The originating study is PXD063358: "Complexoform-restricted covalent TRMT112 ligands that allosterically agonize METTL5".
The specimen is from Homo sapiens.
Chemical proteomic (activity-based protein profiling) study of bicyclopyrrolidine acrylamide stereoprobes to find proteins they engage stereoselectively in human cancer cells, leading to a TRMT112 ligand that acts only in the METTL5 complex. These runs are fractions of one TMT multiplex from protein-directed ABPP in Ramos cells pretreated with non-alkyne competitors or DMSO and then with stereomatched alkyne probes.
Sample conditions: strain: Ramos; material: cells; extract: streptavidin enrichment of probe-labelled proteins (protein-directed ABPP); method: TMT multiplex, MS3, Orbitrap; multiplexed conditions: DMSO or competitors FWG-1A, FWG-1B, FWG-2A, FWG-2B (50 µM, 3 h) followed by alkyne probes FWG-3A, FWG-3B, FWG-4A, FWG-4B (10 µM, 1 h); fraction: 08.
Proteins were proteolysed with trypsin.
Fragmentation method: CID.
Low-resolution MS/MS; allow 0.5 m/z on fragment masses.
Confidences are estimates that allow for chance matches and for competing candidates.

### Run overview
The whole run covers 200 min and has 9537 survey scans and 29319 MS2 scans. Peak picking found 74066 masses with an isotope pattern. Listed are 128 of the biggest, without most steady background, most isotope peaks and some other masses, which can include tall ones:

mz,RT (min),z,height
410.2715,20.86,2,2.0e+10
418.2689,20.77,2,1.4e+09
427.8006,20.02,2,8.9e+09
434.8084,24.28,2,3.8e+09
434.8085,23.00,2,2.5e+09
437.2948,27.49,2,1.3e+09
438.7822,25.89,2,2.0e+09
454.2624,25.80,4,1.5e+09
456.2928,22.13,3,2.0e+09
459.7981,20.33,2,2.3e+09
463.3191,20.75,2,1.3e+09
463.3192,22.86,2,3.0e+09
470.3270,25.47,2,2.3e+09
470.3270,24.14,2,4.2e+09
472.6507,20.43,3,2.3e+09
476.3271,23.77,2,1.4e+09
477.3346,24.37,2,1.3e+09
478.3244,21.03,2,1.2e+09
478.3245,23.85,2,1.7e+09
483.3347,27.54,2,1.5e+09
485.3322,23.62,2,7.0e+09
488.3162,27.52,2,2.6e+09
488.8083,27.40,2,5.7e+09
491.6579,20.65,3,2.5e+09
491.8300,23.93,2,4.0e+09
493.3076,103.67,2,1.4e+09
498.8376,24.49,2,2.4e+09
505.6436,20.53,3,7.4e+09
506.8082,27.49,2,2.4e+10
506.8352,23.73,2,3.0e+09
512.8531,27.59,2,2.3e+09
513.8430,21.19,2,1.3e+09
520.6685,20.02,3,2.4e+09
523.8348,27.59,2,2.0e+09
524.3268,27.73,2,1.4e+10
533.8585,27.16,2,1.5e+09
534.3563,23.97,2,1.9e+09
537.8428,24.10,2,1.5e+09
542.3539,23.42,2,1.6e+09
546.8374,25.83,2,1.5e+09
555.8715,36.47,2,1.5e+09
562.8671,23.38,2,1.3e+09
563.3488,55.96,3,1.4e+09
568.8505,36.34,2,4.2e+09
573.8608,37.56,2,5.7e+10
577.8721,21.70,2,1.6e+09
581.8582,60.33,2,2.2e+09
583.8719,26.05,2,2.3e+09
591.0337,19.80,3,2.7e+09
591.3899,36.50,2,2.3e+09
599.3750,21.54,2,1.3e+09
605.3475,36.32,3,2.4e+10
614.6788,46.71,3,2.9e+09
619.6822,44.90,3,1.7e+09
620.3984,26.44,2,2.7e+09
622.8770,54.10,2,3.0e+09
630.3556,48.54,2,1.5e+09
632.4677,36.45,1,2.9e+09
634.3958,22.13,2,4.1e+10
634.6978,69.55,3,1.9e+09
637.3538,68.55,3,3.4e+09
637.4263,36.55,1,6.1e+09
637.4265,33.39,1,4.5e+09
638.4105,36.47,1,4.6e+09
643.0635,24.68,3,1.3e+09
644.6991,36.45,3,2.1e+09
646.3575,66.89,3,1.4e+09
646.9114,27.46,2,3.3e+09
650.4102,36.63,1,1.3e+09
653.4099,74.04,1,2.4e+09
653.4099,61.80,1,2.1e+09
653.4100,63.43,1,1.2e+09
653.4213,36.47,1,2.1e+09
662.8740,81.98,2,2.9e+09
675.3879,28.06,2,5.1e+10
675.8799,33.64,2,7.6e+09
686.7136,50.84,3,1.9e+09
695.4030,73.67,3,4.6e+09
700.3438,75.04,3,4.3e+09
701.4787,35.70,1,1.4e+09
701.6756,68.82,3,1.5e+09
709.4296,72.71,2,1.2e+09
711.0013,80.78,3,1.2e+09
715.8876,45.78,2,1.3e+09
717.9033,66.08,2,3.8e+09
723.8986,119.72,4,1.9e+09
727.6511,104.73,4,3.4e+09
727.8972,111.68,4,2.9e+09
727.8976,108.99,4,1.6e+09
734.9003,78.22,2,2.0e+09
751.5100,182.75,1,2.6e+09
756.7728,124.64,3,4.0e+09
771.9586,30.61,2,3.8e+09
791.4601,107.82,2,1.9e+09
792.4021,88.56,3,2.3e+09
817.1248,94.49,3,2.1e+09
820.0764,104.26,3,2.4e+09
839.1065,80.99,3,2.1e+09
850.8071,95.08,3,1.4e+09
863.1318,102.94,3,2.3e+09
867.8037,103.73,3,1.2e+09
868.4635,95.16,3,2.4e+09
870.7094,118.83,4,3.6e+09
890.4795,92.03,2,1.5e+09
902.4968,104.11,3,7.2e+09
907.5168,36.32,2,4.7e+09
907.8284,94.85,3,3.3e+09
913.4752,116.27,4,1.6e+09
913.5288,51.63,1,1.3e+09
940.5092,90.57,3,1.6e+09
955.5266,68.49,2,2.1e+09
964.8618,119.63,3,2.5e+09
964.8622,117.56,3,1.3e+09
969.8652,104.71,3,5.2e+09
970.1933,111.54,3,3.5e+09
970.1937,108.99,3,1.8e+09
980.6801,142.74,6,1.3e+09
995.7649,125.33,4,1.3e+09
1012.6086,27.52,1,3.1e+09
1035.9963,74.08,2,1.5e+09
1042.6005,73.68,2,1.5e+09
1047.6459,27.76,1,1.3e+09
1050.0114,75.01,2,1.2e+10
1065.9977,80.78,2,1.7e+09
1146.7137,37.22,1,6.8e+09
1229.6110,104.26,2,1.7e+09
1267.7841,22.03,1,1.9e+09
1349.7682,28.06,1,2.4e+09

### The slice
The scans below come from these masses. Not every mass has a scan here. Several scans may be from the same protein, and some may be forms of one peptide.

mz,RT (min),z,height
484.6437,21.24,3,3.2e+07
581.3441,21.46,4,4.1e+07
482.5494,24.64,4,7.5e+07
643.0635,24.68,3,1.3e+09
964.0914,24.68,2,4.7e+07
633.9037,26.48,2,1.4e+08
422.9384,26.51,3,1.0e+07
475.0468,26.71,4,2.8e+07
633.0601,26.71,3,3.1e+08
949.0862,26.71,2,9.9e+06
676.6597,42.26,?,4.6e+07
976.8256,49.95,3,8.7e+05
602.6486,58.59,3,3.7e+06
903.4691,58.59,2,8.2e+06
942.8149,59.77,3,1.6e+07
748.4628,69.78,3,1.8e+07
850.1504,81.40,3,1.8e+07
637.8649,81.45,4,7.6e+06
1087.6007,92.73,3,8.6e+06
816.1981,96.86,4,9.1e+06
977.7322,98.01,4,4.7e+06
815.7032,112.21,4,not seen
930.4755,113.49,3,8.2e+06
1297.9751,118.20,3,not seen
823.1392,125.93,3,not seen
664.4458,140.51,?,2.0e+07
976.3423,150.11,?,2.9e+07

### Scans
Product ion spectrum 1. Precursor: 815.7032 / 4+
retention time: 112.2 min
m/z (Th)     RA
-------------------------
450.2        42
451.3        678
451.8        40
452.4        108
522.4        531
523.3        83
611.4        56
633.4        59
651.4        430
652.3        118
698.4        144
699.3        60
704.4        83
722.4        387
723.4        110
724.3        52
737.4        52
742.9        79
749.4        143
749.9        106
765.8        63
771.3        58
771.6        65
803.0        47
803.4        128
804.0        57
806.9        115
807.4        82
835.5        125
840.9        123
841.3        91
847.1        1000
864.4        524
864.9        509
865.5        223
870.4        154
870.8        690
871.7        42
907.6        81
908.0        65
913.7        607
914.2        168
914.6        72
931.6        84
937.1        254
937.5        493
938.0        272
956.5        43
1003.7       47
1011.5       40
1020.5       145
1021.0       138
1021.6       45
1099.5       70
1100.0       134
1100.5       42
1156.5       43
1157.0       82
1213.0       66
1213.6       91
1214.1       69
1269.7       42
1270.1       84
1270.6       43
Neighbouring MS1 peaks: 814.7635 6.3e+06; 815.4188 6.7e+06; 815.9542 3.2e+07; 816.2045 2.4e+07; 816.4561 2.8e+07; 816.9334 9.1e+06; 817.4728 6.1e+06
Shortlist: {"[+304.2071]-N[+0.9840]GFIQSLK[+304.2071]DDPSQSANLLAEAK[+304.2071]": "high"}
Assigned peaks:
451.3: y1
522.4: y2
651.4: y3
722.4: y4
835.5: y5
737.4: b4
749.4: b8++
806.9: b9++
864.4: b10++
956.5: b12++
1020.5: b13++
1100.0: b15++
1157.0: b16++
1213.6: b17++
1270.1: b18++
633.4: y3-H2O
704.4: y4-H2O
931.6: y6-NH3
523.3: y2 isotope
652.3: y3 isotope
723.4: y4 isotope

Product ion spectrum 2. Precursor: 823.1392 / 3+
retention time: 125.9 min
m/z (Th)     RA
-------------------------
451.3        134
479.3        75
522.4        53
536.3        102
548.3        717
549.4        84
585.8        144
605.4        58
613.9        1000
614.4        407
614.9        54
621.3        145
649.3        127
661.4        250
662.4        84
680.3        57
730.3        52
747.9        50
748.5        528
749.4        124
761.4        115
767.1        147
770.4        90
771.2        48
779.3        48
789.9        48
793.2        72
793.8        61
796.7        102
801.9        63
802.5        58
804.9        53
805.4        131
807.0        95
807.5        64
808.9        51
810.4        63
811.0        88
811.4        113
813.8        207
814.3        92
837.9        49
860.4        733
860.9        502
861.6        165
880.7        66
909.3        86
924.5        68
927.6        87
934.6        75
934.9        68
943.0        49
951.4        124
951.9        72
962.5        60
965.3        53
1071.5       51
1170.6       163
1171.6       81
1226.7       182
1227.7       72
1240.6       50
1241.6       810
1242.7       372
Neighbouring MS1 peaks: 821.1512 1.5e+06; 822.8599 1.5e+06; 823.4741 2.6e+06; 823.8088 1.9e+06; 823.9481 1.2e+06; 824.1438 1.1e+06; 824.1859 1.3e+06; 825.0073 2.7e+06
Shortlist: {"[+304.2071]-VVEEYFVAPPGNISLPK[+304.2071]": "very high"}
Assigned peaks:
451.3: y1
548.3: y2
661.4: y3
748.5: y4
861.6: y5
1226.7: y9
613.9: y9++
649.3: y10++
761.4: b4
924.5: b5
1071.5: b6
1170.6: b7
585.8: b7++
1241.6: b8
621.3: b8++
860.4: b13++
951.4: b15-H2O++
549.4: y2 isotope
662.4: y3 isotope
749.4: y4 isotope
1171.6: b7 isotope
1227.7: y9 isotope
1242.7: b8 isotope

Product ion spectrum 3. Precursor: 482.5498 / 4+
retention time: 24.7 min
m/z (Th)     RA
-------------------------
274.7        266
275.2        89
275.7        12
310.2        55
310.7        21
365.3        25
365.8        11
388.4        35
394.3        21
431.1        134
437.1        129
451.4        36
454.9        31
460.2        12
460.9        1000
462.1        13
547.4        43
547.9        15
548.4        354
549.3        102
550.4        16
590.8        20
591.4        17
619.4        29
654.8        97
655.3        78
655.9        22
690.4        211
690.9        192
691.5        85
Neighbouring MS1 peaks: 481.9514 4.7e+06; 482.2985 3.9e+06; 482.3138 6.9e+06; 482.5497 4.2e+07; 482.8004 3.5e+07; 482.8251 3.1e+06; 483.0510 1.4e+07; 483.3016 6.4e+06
Shortlist: {"[+304.2071]-K[+304.2071]LNESQAPK[+304.2071]": "very high"}
Assigned peaks:
451.4: y1
548.4: y2
274.7: y2++
619.4: y3
310.2: y3++
547.4: b4++
590.8: b5++
654.8: b6++
690.4: b7++
549.3: y2 isotope

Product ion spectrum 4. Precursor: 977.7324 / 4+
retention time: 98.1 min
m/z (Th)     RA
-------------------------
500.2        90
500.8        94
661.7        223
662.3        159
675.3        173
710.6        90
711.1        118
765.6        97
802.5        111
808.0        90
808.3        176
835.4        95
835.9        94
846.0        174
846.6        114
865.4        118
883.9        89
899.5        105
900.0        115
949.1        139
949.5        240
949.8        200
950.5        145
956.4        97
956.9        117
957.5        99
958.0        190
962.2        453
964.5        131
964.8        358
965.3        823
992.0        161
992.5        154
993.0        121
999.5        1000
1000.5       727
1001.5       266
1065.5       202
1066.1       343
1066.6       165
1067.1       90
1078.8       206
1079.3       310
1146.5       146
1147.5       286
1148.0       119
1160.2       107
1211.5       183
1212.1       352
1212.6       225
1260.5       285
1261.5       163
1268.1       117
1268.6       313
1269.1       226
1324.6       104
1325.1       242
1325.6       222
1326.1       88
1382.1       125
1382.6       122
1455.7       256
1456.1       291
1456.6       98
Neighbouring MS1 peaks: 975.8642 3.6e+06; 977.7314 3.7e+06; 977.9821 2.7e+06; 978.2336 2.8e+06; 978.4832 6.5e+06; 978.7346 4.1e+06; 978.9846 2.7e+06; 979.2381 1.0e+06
Shortlist: {"[+304.2071]-ADNNFNK[+304.2071]EQQNAFYEILNM[+15.9949]PNLNEEQR": "high"}
Assigned peaks:
675.3: y5
999.5: y8
1146.5: y9
1260.5: y10
808.3: y13++
899.5: b10++
1065.5: b13++
1212.1: b15++
1268.6: b16++
1324.6: b17++
1000.5: y8 isotope
1261.5: y10 isotope

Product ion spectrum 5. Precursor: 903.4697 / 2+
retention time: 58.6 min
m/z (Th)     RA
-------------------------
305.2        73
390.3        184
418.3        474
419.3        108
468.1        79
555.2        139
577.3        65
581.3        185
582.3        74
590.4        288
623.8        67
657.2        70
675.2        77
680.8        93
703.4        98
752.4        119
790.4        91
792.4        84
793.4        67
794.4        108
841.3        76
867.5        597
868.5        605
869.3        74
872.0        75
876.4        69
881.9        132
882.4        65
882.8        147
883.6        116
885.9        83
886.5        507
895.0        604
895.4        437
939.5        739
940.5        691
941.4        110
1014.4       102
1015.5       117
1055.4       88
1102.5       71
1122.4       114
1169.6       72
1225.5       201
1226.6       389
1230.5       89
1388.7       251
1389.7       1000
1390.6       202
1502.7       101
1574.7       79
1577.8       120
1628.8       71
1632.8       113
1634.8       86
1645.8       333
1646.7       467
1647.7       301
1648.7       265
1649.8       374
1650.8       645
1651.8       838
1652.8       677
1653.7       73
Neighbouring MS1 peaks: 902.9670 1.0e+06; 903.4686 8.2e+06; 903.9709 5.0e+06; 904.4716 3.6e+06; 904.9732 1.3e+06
Shortlist: {"[+304.2071]-LYGNDFSQTTISR": "very high"}
Assigned peaks:
577.3: y5
792.4: y7
939.5: y8
1225.5: y11
1388.7: y12
418.3: b1
581.3: b2
752.4: b4
867.5: b5
1014.4: b6
390.3: a1
895.4: p-NH3++
419.3: b1 isotope
582.3: b2 isotope

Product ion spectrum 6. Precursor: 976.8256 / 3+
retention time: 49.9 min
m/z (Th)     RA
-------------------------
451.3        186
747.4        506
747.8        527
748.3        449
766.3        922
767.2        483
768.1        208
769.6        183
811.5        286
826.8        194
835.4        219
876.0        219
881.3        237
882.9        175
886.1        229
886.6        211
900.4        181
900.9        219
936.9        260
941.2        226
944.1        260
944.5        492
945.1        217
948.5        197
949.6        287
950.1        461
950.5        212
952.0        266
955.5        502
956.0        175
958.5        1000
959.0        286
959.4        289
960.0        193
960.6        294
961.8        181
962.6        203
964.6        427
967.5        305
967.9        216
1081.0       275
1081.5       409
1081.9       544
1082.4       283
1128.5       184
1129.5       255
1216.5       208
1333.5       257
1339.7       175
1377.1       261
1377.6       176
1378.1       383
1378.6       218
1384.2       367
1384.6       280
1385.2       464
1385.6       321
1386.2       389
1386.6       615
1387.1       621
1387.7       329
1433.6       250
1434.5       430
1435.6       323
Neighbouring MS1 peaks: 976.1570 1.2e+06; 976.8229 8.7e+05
Shortlist: {"[+304.2071]-K[+304.2071]QTLGQNDTGFSC[+57.0215]DGTANTFR as its M+2 isotope": "moderate", "[+304.2071]-K[+304.2071]QTLGQN[+0.9840]DTGFSC[+57.0215]DGTANTFR as its M+1 isotope": "very low"}
The 1 Da shift has two readings: isotope or deamidation.
Assigned peaks (first sequence):
766.3: y7
881.3: y8
1128.5: y10
1433.6: y13
747.4: b8++
826.8: b10++
900.4: b11++
1081.5: b14++
1377.1: b20++
948.5: b3-H2O
949.6: b3-NH3
767.2: y7 isotope

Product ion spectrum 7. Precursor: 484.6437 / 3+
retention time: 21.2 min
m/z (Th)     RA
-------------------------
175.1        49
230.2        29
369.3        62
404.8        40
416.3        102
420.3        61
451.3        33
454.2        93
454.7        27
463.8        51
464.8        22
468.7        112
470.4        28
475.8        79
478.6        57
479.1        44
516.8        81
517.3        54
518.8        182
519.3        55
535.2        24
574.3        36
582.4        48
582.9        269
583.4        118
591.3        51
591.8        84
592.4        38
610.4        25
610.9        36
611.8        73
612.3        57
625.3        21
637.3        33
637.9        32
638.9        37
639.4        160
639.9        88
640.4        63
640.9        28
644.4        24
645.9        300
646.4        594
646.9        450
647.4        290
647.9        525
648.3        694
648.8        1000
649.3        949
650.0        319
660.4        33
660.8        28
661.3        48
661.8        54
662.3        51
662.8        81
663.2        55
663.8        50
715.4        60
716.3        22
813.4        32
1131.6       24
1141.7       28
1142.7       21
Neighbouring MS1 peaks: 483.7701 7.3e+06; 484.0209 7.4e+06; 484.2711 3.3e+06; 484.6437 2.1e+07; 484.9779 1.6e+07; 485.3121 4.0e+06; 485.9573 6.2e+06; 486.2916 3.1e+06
Shortlist: {"[+304.2071]-K[+304.2071]AVEQIR": "moderate", "[+304.2071]-K[+304.2071]AVEAGLR": "very low"}
The evidence is split between these peptides.
Assigned peaks (first sequence):
175.1: y1
416.3: y3
644.4: y5
715.4: y6
369.3: b1++
404.8: b2++
454.2: b3++
518.8: b4++
582.9: b5++
639.4: b6++
716.3: y6 isotope

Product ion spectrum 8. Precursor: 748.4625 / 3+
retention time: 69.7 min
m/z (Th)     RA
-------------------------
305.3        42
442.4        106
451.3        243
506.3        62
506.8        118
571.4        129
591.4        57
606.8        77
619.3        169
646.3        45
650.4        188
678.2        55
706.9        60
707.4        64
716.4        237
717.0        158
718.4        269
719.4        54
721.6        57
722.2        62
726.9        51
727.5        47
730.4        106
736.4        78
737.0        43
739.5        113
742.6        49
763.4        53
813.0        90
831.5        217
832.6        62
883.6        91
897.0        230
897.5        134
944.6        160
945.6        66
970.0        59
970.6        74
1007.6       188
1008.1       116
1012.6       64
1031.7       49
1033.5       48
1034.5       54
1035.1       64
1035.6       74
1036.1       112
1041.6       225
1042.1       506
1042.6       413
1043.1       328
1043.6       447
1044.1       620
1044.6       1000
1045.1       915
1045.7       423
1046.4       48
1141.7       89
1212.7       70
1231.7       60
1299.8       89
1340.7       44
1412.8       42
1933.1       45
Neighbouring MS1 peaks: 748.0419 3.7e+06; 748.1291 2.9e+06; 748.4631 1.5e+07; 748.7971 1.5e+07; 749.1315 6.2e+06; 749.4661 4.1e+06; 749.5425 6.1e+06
Shortlist: {"[+304.2071]-SNIVLLSAEEK[+304.2071]K[+304.2071]": "very high"}
Assigned peaks:
451.3: y1
883.6: y2
442.4: y2++
1012.6: y3
506.8: y3++
1141.7: y4
571.4: y4++
1212.7: y5
606.8: y5++
1299.8: y6
650.4: y6++
1412.8: y7
706.9: y7++
763.4: y8++
813.0: y9++
506.3: b2
619.3: b3
718.4: b4
831.5: b5
944.6: b6
1031.7: b7
1231.7: b9
897.0: b11++
591.4: a3
742.6: p-H2O+++
719.4: b4 isotope
832.6: b5 isotope
945.6: b6 isotope

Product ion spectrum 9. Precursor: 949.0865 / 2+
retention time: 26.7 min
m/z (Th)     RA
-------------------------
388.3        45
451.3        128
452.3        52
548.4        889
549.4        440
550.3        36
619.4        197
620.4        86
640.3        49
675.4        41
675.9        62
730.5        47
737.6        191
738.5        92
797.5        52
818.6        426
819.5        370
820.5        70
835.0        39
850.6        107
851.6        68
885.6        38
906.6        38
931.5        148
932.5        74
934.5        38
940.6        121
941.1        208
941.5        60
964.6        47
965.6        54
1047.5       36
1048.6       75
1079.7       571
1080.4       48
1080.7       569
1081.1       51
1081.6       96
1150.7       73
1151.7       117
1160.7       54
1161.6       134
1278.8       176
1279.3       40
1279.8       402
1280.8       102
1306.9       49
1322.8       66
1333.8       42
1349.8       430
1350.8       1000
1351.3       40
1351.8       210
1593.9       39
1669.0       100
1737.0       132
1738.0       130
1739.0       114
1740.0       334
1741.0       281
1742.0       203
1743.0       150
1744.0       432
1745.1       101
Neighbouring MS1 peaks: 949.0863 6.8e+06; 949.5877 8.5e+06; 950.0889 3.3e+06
Shortlist: {"[+304.2071]-K[+304.2071]LNDAQAPK[+304.2071]": "very high"}
Assigned peaks:
451.3: y1
548.4: y2
619.4: y3
818.6: y5
1047.5: y7
1160.7: y8
737.6: b1
850.6: b2
964.6: b3
1079.7: b4
1150.7: b5
1278.8: b6
1349.8: b7
730.5: y4-NH3
941.1: p-NH3++
452.3: y1 isotope
620.4: y3 isotope
738.5: b1 isotope
851.6: b2 isotope

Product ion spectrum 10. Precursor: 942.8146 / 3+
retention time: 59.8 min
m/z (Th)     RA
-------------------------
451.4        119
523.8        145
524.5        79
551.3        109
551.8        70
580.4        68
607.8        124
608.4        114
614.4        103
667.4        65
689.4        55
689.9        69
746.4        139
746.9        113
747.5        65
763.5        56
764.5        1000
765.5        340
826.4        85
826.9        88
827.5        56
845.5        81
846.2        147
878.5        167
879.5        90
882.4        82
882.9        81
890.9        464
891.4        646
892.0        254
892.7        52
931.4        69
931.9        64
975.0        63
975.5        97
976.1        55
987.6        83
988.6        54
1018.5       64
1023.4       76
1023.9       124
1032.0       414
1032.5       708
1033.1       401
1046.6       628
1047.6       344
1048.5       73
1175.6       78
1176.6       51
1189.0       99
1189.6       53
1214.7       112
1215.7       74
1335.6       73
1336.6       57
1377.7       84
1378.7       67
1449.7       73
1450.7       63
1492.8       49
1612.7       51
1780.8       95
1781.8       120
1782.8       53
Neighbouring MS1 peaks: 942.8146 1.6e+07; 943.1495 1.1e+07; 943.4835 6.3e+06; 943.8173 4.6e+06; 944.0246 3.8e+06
Shortlist: {"[+304.2071]-AHTPYINIYNC[+57.0215]EPANPSEK[+304.2071]": "very high"}
Assigned peaks:
451.4: y1
580.4: y2
667.4: y3
764.5: y4
878.5: y5
1046.6: y7
523.8: y7++
1175.6: y8
1335.6: y9
1449.7: y10
1612.7: y11
614.4: b3
987.6: b6
551.3: b7++
1214.7: b8
607.8: b8++
1377.7: b9
689.4: b9++
826.4: b11++
1780.8: b12
891.4: b12++
975.5: b14++
1032.0: b15++
1189.0: b18++
746.4: b10++ or y4-H2O
765.5: y4 isotope
879.5: y5 isotope
988.6: b6 isotope
1047.6: y7 isotope
1176.6: y8 isotope
1215.7: b8 isotope
1336.6: y9 isotope
1378.7: b9 isotope
1450.7: y10 isotope
1781.8: b12 isotope

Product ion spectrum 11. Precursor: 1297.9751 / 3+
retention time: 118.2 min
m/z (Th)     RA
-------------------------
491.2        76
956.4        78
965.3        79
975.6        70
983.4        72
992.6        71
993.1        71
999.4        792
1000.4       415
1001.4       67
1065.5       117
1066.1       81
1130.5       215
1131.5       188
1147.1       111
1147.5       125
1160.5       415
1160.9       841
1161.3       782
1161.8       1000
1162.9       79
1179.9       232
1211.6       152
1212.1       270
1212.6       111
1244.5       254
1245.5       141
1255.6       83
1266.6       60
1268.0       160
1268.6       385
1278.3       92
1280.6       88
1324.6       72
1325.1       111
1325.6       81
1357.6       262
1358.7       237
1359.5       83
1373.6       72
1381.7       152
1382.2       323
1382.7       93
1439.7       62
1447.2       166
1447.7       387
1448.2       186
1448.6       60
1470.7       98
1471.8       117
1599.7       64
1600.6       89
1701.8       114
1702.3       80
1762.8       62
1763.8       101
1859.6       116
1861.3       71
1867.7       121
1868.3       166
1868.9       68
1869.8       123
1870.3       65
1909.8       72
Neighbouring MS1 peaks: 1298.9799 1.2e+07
Compared with scan 4, the neutral mass is about 16.00 Da lighter. Recurring here: that scan's b13++, b15++, b16++ and y8. Shifted by that mass: that scan's y9 to 1130.5, y10 to 1244.5.
Shortlist: {"[+304.2071]-ADNNFNK[+304.2071]EQQNAFYEILNMPNLNEEQR": "high"}
Assigned peaks:
999.4: y8
1130.5: y9
1244.5: y10
1357.6: y11
1470.7: y12
1599.7: y13
1762.8: y14
1909.8: y15
1701.8: y25++
491.2: b2
956.4: b11++
1065.5: b13++
1147.5: b14++
1212.1: b15++
1268.6: b16++
1325.1: b17++
1382.2: b18++
1447.7: b19++
1859.6: b26++
1448.2: y21-NH3++ or y21-H2O++
1600.6: b22-H2O++ or b22-NH3++
1000.4: y8 isotope
1131.5: y9 isotope
1245.5: y10 isotope
1358.7: y11 isotope

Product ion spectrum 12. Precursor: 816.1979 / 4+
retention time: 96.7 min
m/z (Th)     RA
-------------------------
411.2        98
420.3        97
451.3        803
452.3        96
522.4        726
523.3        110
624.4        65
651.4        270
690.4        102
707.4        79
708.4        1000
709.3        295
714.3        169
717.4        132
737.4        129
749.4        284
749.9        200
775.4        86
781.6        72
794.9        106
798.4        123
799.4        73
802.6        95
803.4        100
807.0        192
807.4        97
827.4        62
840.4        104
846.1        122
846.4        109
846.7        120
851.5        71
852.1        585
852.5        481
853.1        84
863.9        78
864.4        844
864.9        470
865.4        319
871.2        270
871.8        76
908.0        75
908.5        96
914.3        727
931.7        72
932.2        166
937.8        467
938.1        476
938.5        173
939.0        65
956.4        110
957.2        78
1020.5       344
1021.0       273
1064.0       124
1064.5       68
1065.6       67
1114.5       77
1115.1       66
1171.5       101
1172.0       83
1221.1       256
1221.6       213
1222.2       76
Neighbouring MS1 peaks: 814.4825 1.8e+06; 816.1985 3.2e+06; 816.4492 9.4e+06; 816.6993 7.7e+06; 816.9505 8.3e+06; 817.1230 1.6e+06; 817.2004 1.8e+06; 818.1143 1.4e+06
Shortlist: {"[+304.2071]-N[+0.9840]GFIQSLK[+304.2071]DDPSQSTNVLGEAK[+304.2071]": "very high"}
Assigned peaks:
451.3: y1
522.4: y2
651.4: y3
708.4: y4
411.2: y5++
420.3: b1
624.4: b3
737.4: b4
749.4: b8++
807.0: b9++
864.4: b10++
956.4: b12++
1020.5: b13++
1064.0: b14++
1114.5: b15++
1171.5: b16++
1221.1: b17++
690.4: y4-H2O
452.3: y1 isotope
523.3: y2 isotope
709.3: y4 isotope

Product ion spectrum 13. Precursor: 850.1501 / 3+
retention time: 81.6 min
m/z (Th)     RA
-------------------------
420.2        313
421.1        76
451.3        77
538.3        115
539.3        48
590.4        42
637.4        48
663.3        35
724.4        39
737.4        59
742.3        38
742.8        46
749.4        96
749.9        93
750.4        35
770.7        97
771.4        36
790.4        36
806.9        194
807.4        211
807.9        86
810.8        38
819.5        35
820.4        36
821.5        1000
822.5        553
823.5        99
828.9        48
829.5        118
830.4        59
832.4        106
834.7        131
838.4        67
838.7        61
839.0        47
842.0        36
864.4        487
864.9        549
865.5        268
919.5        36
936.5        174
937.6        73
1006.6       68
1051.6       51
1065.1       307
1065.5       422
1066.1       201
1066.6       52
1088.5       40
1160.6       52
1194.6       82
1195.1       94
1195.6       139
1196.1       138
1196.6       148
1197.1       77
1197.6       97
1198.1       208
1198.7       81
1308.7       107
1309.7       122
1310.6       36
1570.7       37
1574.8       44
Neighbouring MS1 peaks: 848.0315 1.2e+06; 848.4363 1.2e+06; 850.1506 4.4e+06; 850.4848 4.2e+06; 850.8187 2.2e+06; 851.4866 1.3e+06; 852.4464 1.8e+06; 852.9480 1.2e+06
Shortlist: {"[+304.2071]-N[+0.9840]GFIQSLK[+304.2071]DDPSVSK[+304.2071]": "very high"}
Assigned peaks:
451.3: y1
538.3: y2
637.4: y3
724.4: y4
821.5: y5
936.5: y6
1051.6: y7
742.3: y8++
1065.1: y14++
420.2: b1
737.4: b4
749.4: b8++
807.4: b9++
864.9: b10++
919.5: y6-NH3
421.1: b1 isotope
539.3: y2 isotope
822.5: y5 isotope
937.6: y6 isotope

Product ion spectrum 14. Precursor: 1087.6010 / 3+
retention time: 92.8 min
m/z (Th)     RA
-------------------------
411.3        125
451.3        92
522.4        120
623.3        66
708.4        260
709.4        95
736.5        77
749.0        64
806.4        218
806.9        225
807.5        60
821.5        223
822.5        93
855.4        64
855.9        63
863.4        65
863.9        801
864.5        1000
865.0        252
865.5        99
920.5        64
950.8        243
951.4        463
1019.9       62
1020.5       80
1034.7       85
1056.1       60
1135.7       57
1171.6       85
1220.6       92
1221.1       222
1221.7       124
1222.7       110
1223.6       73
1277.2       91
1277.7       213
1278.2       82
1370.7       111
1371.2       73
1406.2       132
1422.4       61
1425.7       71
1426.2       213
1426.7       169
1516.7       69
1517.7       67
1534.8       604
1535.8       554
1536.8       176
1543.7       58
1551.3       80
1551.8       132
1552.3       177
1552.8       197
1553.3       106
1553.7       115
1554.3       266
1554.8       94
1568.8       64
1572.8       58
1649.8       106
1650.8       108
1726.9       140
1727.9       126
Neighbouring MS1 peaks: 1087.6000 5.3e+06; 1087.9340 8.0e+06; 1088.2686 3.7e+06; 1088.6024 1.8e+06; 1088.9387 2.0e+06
Against scan 12, the neutral mass is about 0.98 Da lighter. Shared peaks include that scan's b10++, b13++, b16++, b17++, y1, y2, y4 and y5++.
Shortlist: {"[+304.2071]-NGFIQSLK[+304.2071]DDPSQSTNVLGEAK[+304.2071]": "very high"}
Assigned peaks:
451.3: y1
522.4: y2
708.4: y4
821.5: y5
411.3: y5++
920.5: y6
1034.7: y7
1135.7: y8
1222.7: y9
1534.8: y12
1649.8: y13
623.3: b3
736.5: b4
864.5: b5
951.4: b6
749.0: b8++
806.9: b9++
1726.9: b10
863.9: b10++
1020.5: b13++
1171.6: b16++
1221.1: b17++
1277.7: b18++
1370.7: b20++
1406.2: b21++
1516.7: y12-H2O
709.4: y4 isotope
822.5: y5 isotope
1223.6: y9 isotope
1535.8: y12 isotope
1650.8: y13 isotope
1727.9: b10 isotope

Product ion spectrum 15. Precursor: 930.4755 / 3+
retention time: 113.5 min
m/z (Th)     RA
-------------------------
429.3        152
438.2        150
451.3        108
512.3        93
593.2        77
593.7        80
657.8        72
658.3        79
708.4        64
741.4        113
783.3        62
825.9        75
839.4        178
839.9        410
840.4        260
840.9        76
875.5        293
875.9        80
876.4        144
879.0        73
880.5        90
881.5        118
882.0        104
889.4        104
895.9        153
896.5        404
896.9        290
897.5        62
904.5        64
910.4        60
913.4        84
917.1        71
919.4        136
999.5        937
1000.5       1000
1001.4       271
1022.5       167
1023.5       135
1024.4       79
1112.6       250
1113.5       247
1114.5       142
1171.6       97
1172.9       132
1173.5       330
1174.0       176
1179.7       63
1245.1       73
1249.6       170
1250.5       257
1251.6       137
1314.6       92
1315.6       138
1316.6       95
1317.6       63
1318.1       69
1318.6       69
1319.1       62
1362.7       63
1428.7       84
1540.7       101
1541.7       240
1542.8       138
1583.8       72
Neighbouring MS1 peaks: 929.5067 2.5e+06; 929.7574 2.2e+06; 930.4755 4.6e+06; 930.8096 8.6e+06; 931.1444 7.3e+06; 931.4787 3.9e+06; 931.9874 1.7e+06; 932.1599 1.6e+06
Shortlist: {"[+304.2071]-EQQNAFYEILHLPNLNEEQR": "very high"}
Assigned peaks:
999.5: y8
1112.6: y9
1249.6: y10
1362.7: y11
1022.5: b6
1314.6: b8
657.8: b8++
1540.7: b10
839.9: b11++
896.5: b12++
1179.7: b17++
658.3: y5-NH3
875.5: b5 or y14-H2O++
1023.5: b6 isotope

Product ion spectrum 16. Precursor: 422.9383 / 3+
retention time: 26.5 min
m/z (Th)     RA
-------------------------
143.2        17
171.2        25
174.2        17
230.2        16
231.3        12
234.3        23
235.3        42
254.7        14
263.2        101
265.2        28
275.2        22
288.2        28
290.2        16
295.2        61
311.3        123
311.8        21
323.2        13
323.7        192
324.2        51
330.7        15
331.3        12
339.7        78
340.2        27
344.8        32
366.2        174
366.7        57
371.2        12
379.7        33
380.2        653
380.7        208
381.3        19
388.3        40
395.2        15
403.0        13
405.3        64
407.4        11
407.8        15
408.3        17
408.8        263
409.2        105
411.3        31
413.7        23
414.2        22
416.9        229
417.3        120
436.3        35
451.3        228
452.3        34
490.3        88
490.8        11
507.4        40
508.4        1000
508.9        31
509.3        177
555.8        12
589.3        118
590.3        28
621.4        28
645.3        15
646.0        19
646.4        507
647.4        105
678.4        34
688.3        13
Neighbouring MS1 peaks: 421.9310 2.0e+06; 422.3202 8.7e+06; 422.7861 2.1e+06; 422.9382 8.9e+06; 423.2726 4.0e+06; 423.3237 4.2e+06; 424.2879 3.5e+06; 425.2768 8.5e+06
Shortlist: {"[+304.2071]-QVGVAGK[+304.2071]": "very high"}
Assigned peaks:
451.3: y1
508.4: y2
678.4: y4
339.7: y4++
589.3: b3
344.8: b4++
380.2: b5++
408.8: b6++
490.3: y2-H2O
405.3: a1
416.9: p-H2O+++
452.3: y1 isotope
590.3: b3 isotope

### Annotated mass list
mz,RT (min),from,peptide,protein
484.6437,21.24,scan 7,[+304.2071]-K[+304.2071]AVEQIR (uncertain),-
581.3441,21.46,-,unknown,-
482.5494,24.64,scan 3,[+304.2071]-K[+304.2071]LNESQAPK[+304.2071],"spa of Staphylococcus aureus, a contaminant"
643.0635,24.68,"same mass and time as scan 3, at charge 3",[+304.2071]-K[+304.2071]LNESQAPK[+304.2071],"spa of Staphylococcus aureus, a contaminant"
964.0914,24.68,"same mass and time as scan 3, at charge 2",[+304.2071]-K[+304.2071]LNESQAPK[+304.2071],"spa of Staphylococcus aureus, a contaminant"
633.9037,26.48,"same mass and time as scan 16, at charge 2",[+304.2071]-QVGVAGK[+304.2071],IREB2
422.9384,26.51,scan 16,[+304.2071]-QVGVAGK[+304.2071],IREB2
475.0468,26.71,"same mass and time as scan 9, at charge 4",[+304.2071]-K[+304.2071]LNDAQAPK[+304.2071],"spa of Staphylococcus aureus, a contaminant"
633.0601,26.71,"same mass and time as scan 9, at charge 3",[+304.2071]-K[+304.2071]LNDAQAPK[+304.2071],"spa of Staphylococcus aureus, a contaminant"
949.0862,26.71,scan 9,[+304.2071]-K[+304.2071]LNDAQAPK[+304.2071],"spa of Staphylococcus aureus, a contaminant"
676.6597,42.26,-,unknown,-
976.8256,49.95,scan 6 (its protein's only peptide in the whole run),[+304.2071]-K[+304.2071]QTLGQNDTGFSC[+57.0215]DGTANTFR as its M+2 isotope (uncertain),"BTBD1, if the peptide is right (rests on one peptide)"
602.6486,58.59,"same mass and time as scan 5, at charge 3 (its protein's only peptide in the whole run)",[+304.2071]-LYGNDFSQTTISR,POU2F1 (or a close relative) (rests on one peptide)
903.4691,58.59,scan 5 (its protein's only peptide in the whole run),[+304.2071]-LYGNDFSQTTISR,POU2F1 (or a close relative) (rests on one peptide)
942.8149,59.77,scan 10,[+304.2071]-AHTPYINIYNC[+57.0215]EPANPSEK[+304.2071],MS4A1
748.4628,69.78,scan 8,[+304.2071]-SNIVLLSAEEK[+304.2071]K[+304.2071],MS4A1
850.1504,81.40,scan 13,[+304.2071]-N[+0.9840]GFIQSLK[+304.2071]DDPSVSK[+304.2071],"spa of Staphylococcus aureus, a contaminant"
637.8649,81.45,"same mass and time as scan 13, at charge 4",[+304.2071]-N[+0.9840]GFIQSLK[+304.2071]DDPSVSK[+304.2071],"spa of Staphylococcus aureus, a contaminant"
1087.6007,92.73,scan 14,[+304.2071]-NGFIQSLK[+304.2071]DDPSQSTNVLGEAK[+304.2071],"spa of Staphylococcus aureus, a contaminant"
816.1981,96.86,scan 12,[+304.2071]-N[+0.9840]GFIQSLK[+304.2071]DDPSQSTNVLGEAK[+304.2071],"spa of Staphylococcus aureus, a contaminant"
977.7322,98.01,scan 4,[+304.2071]-ADNNFNK[+304.2071]EQQNAFYEILNM[+15.9949]PNLNEEQR,"spa of Staphylococcus aureus, a contaminant"
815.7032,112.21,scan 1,[+304.2071]-N[+0.9840]GFIQSLK[+304.2071]DDPSQSANLLAEAK[+304.2071],"spa of Staphylococcus aureus, a contaminant"
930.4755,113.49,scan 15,[+304.2071]-EQQNAFYEILHLPNLNEEQR,"spa of Staphylococcus aureus, a contaminant"
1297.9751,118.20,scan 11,[+304.2071]-ADNNFNK[+304.2071]EQQNAFYEILNMPNLNEEQR,"spa of Staphylococcus aureus, a contaminant"
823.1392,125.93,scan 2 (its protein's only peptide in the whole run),[+304.2071]-VVEEYFVAPPGNISLPK[+304.2071],GATC (rests on one peptide)
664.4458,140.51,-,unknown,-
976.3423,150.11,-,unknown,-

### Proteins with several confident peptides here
- Scans 1, 3, 4, 9, 11, 12, 13, 14 and 15: 7 peptides of Immunoglobulin G-binding protein A (spa, P38507, Staphylococcus aureus), a common contaminant. These scans cover residues 123-202, 219-238, 261-269 and 297-311 of its 508 residues.
- Scans 8 and 10: 2 peptides of B-lymphocyte antigen CD20 (MS4A1, P11836). These scans cover residues 157-175 and 225-236 of its 297 residues.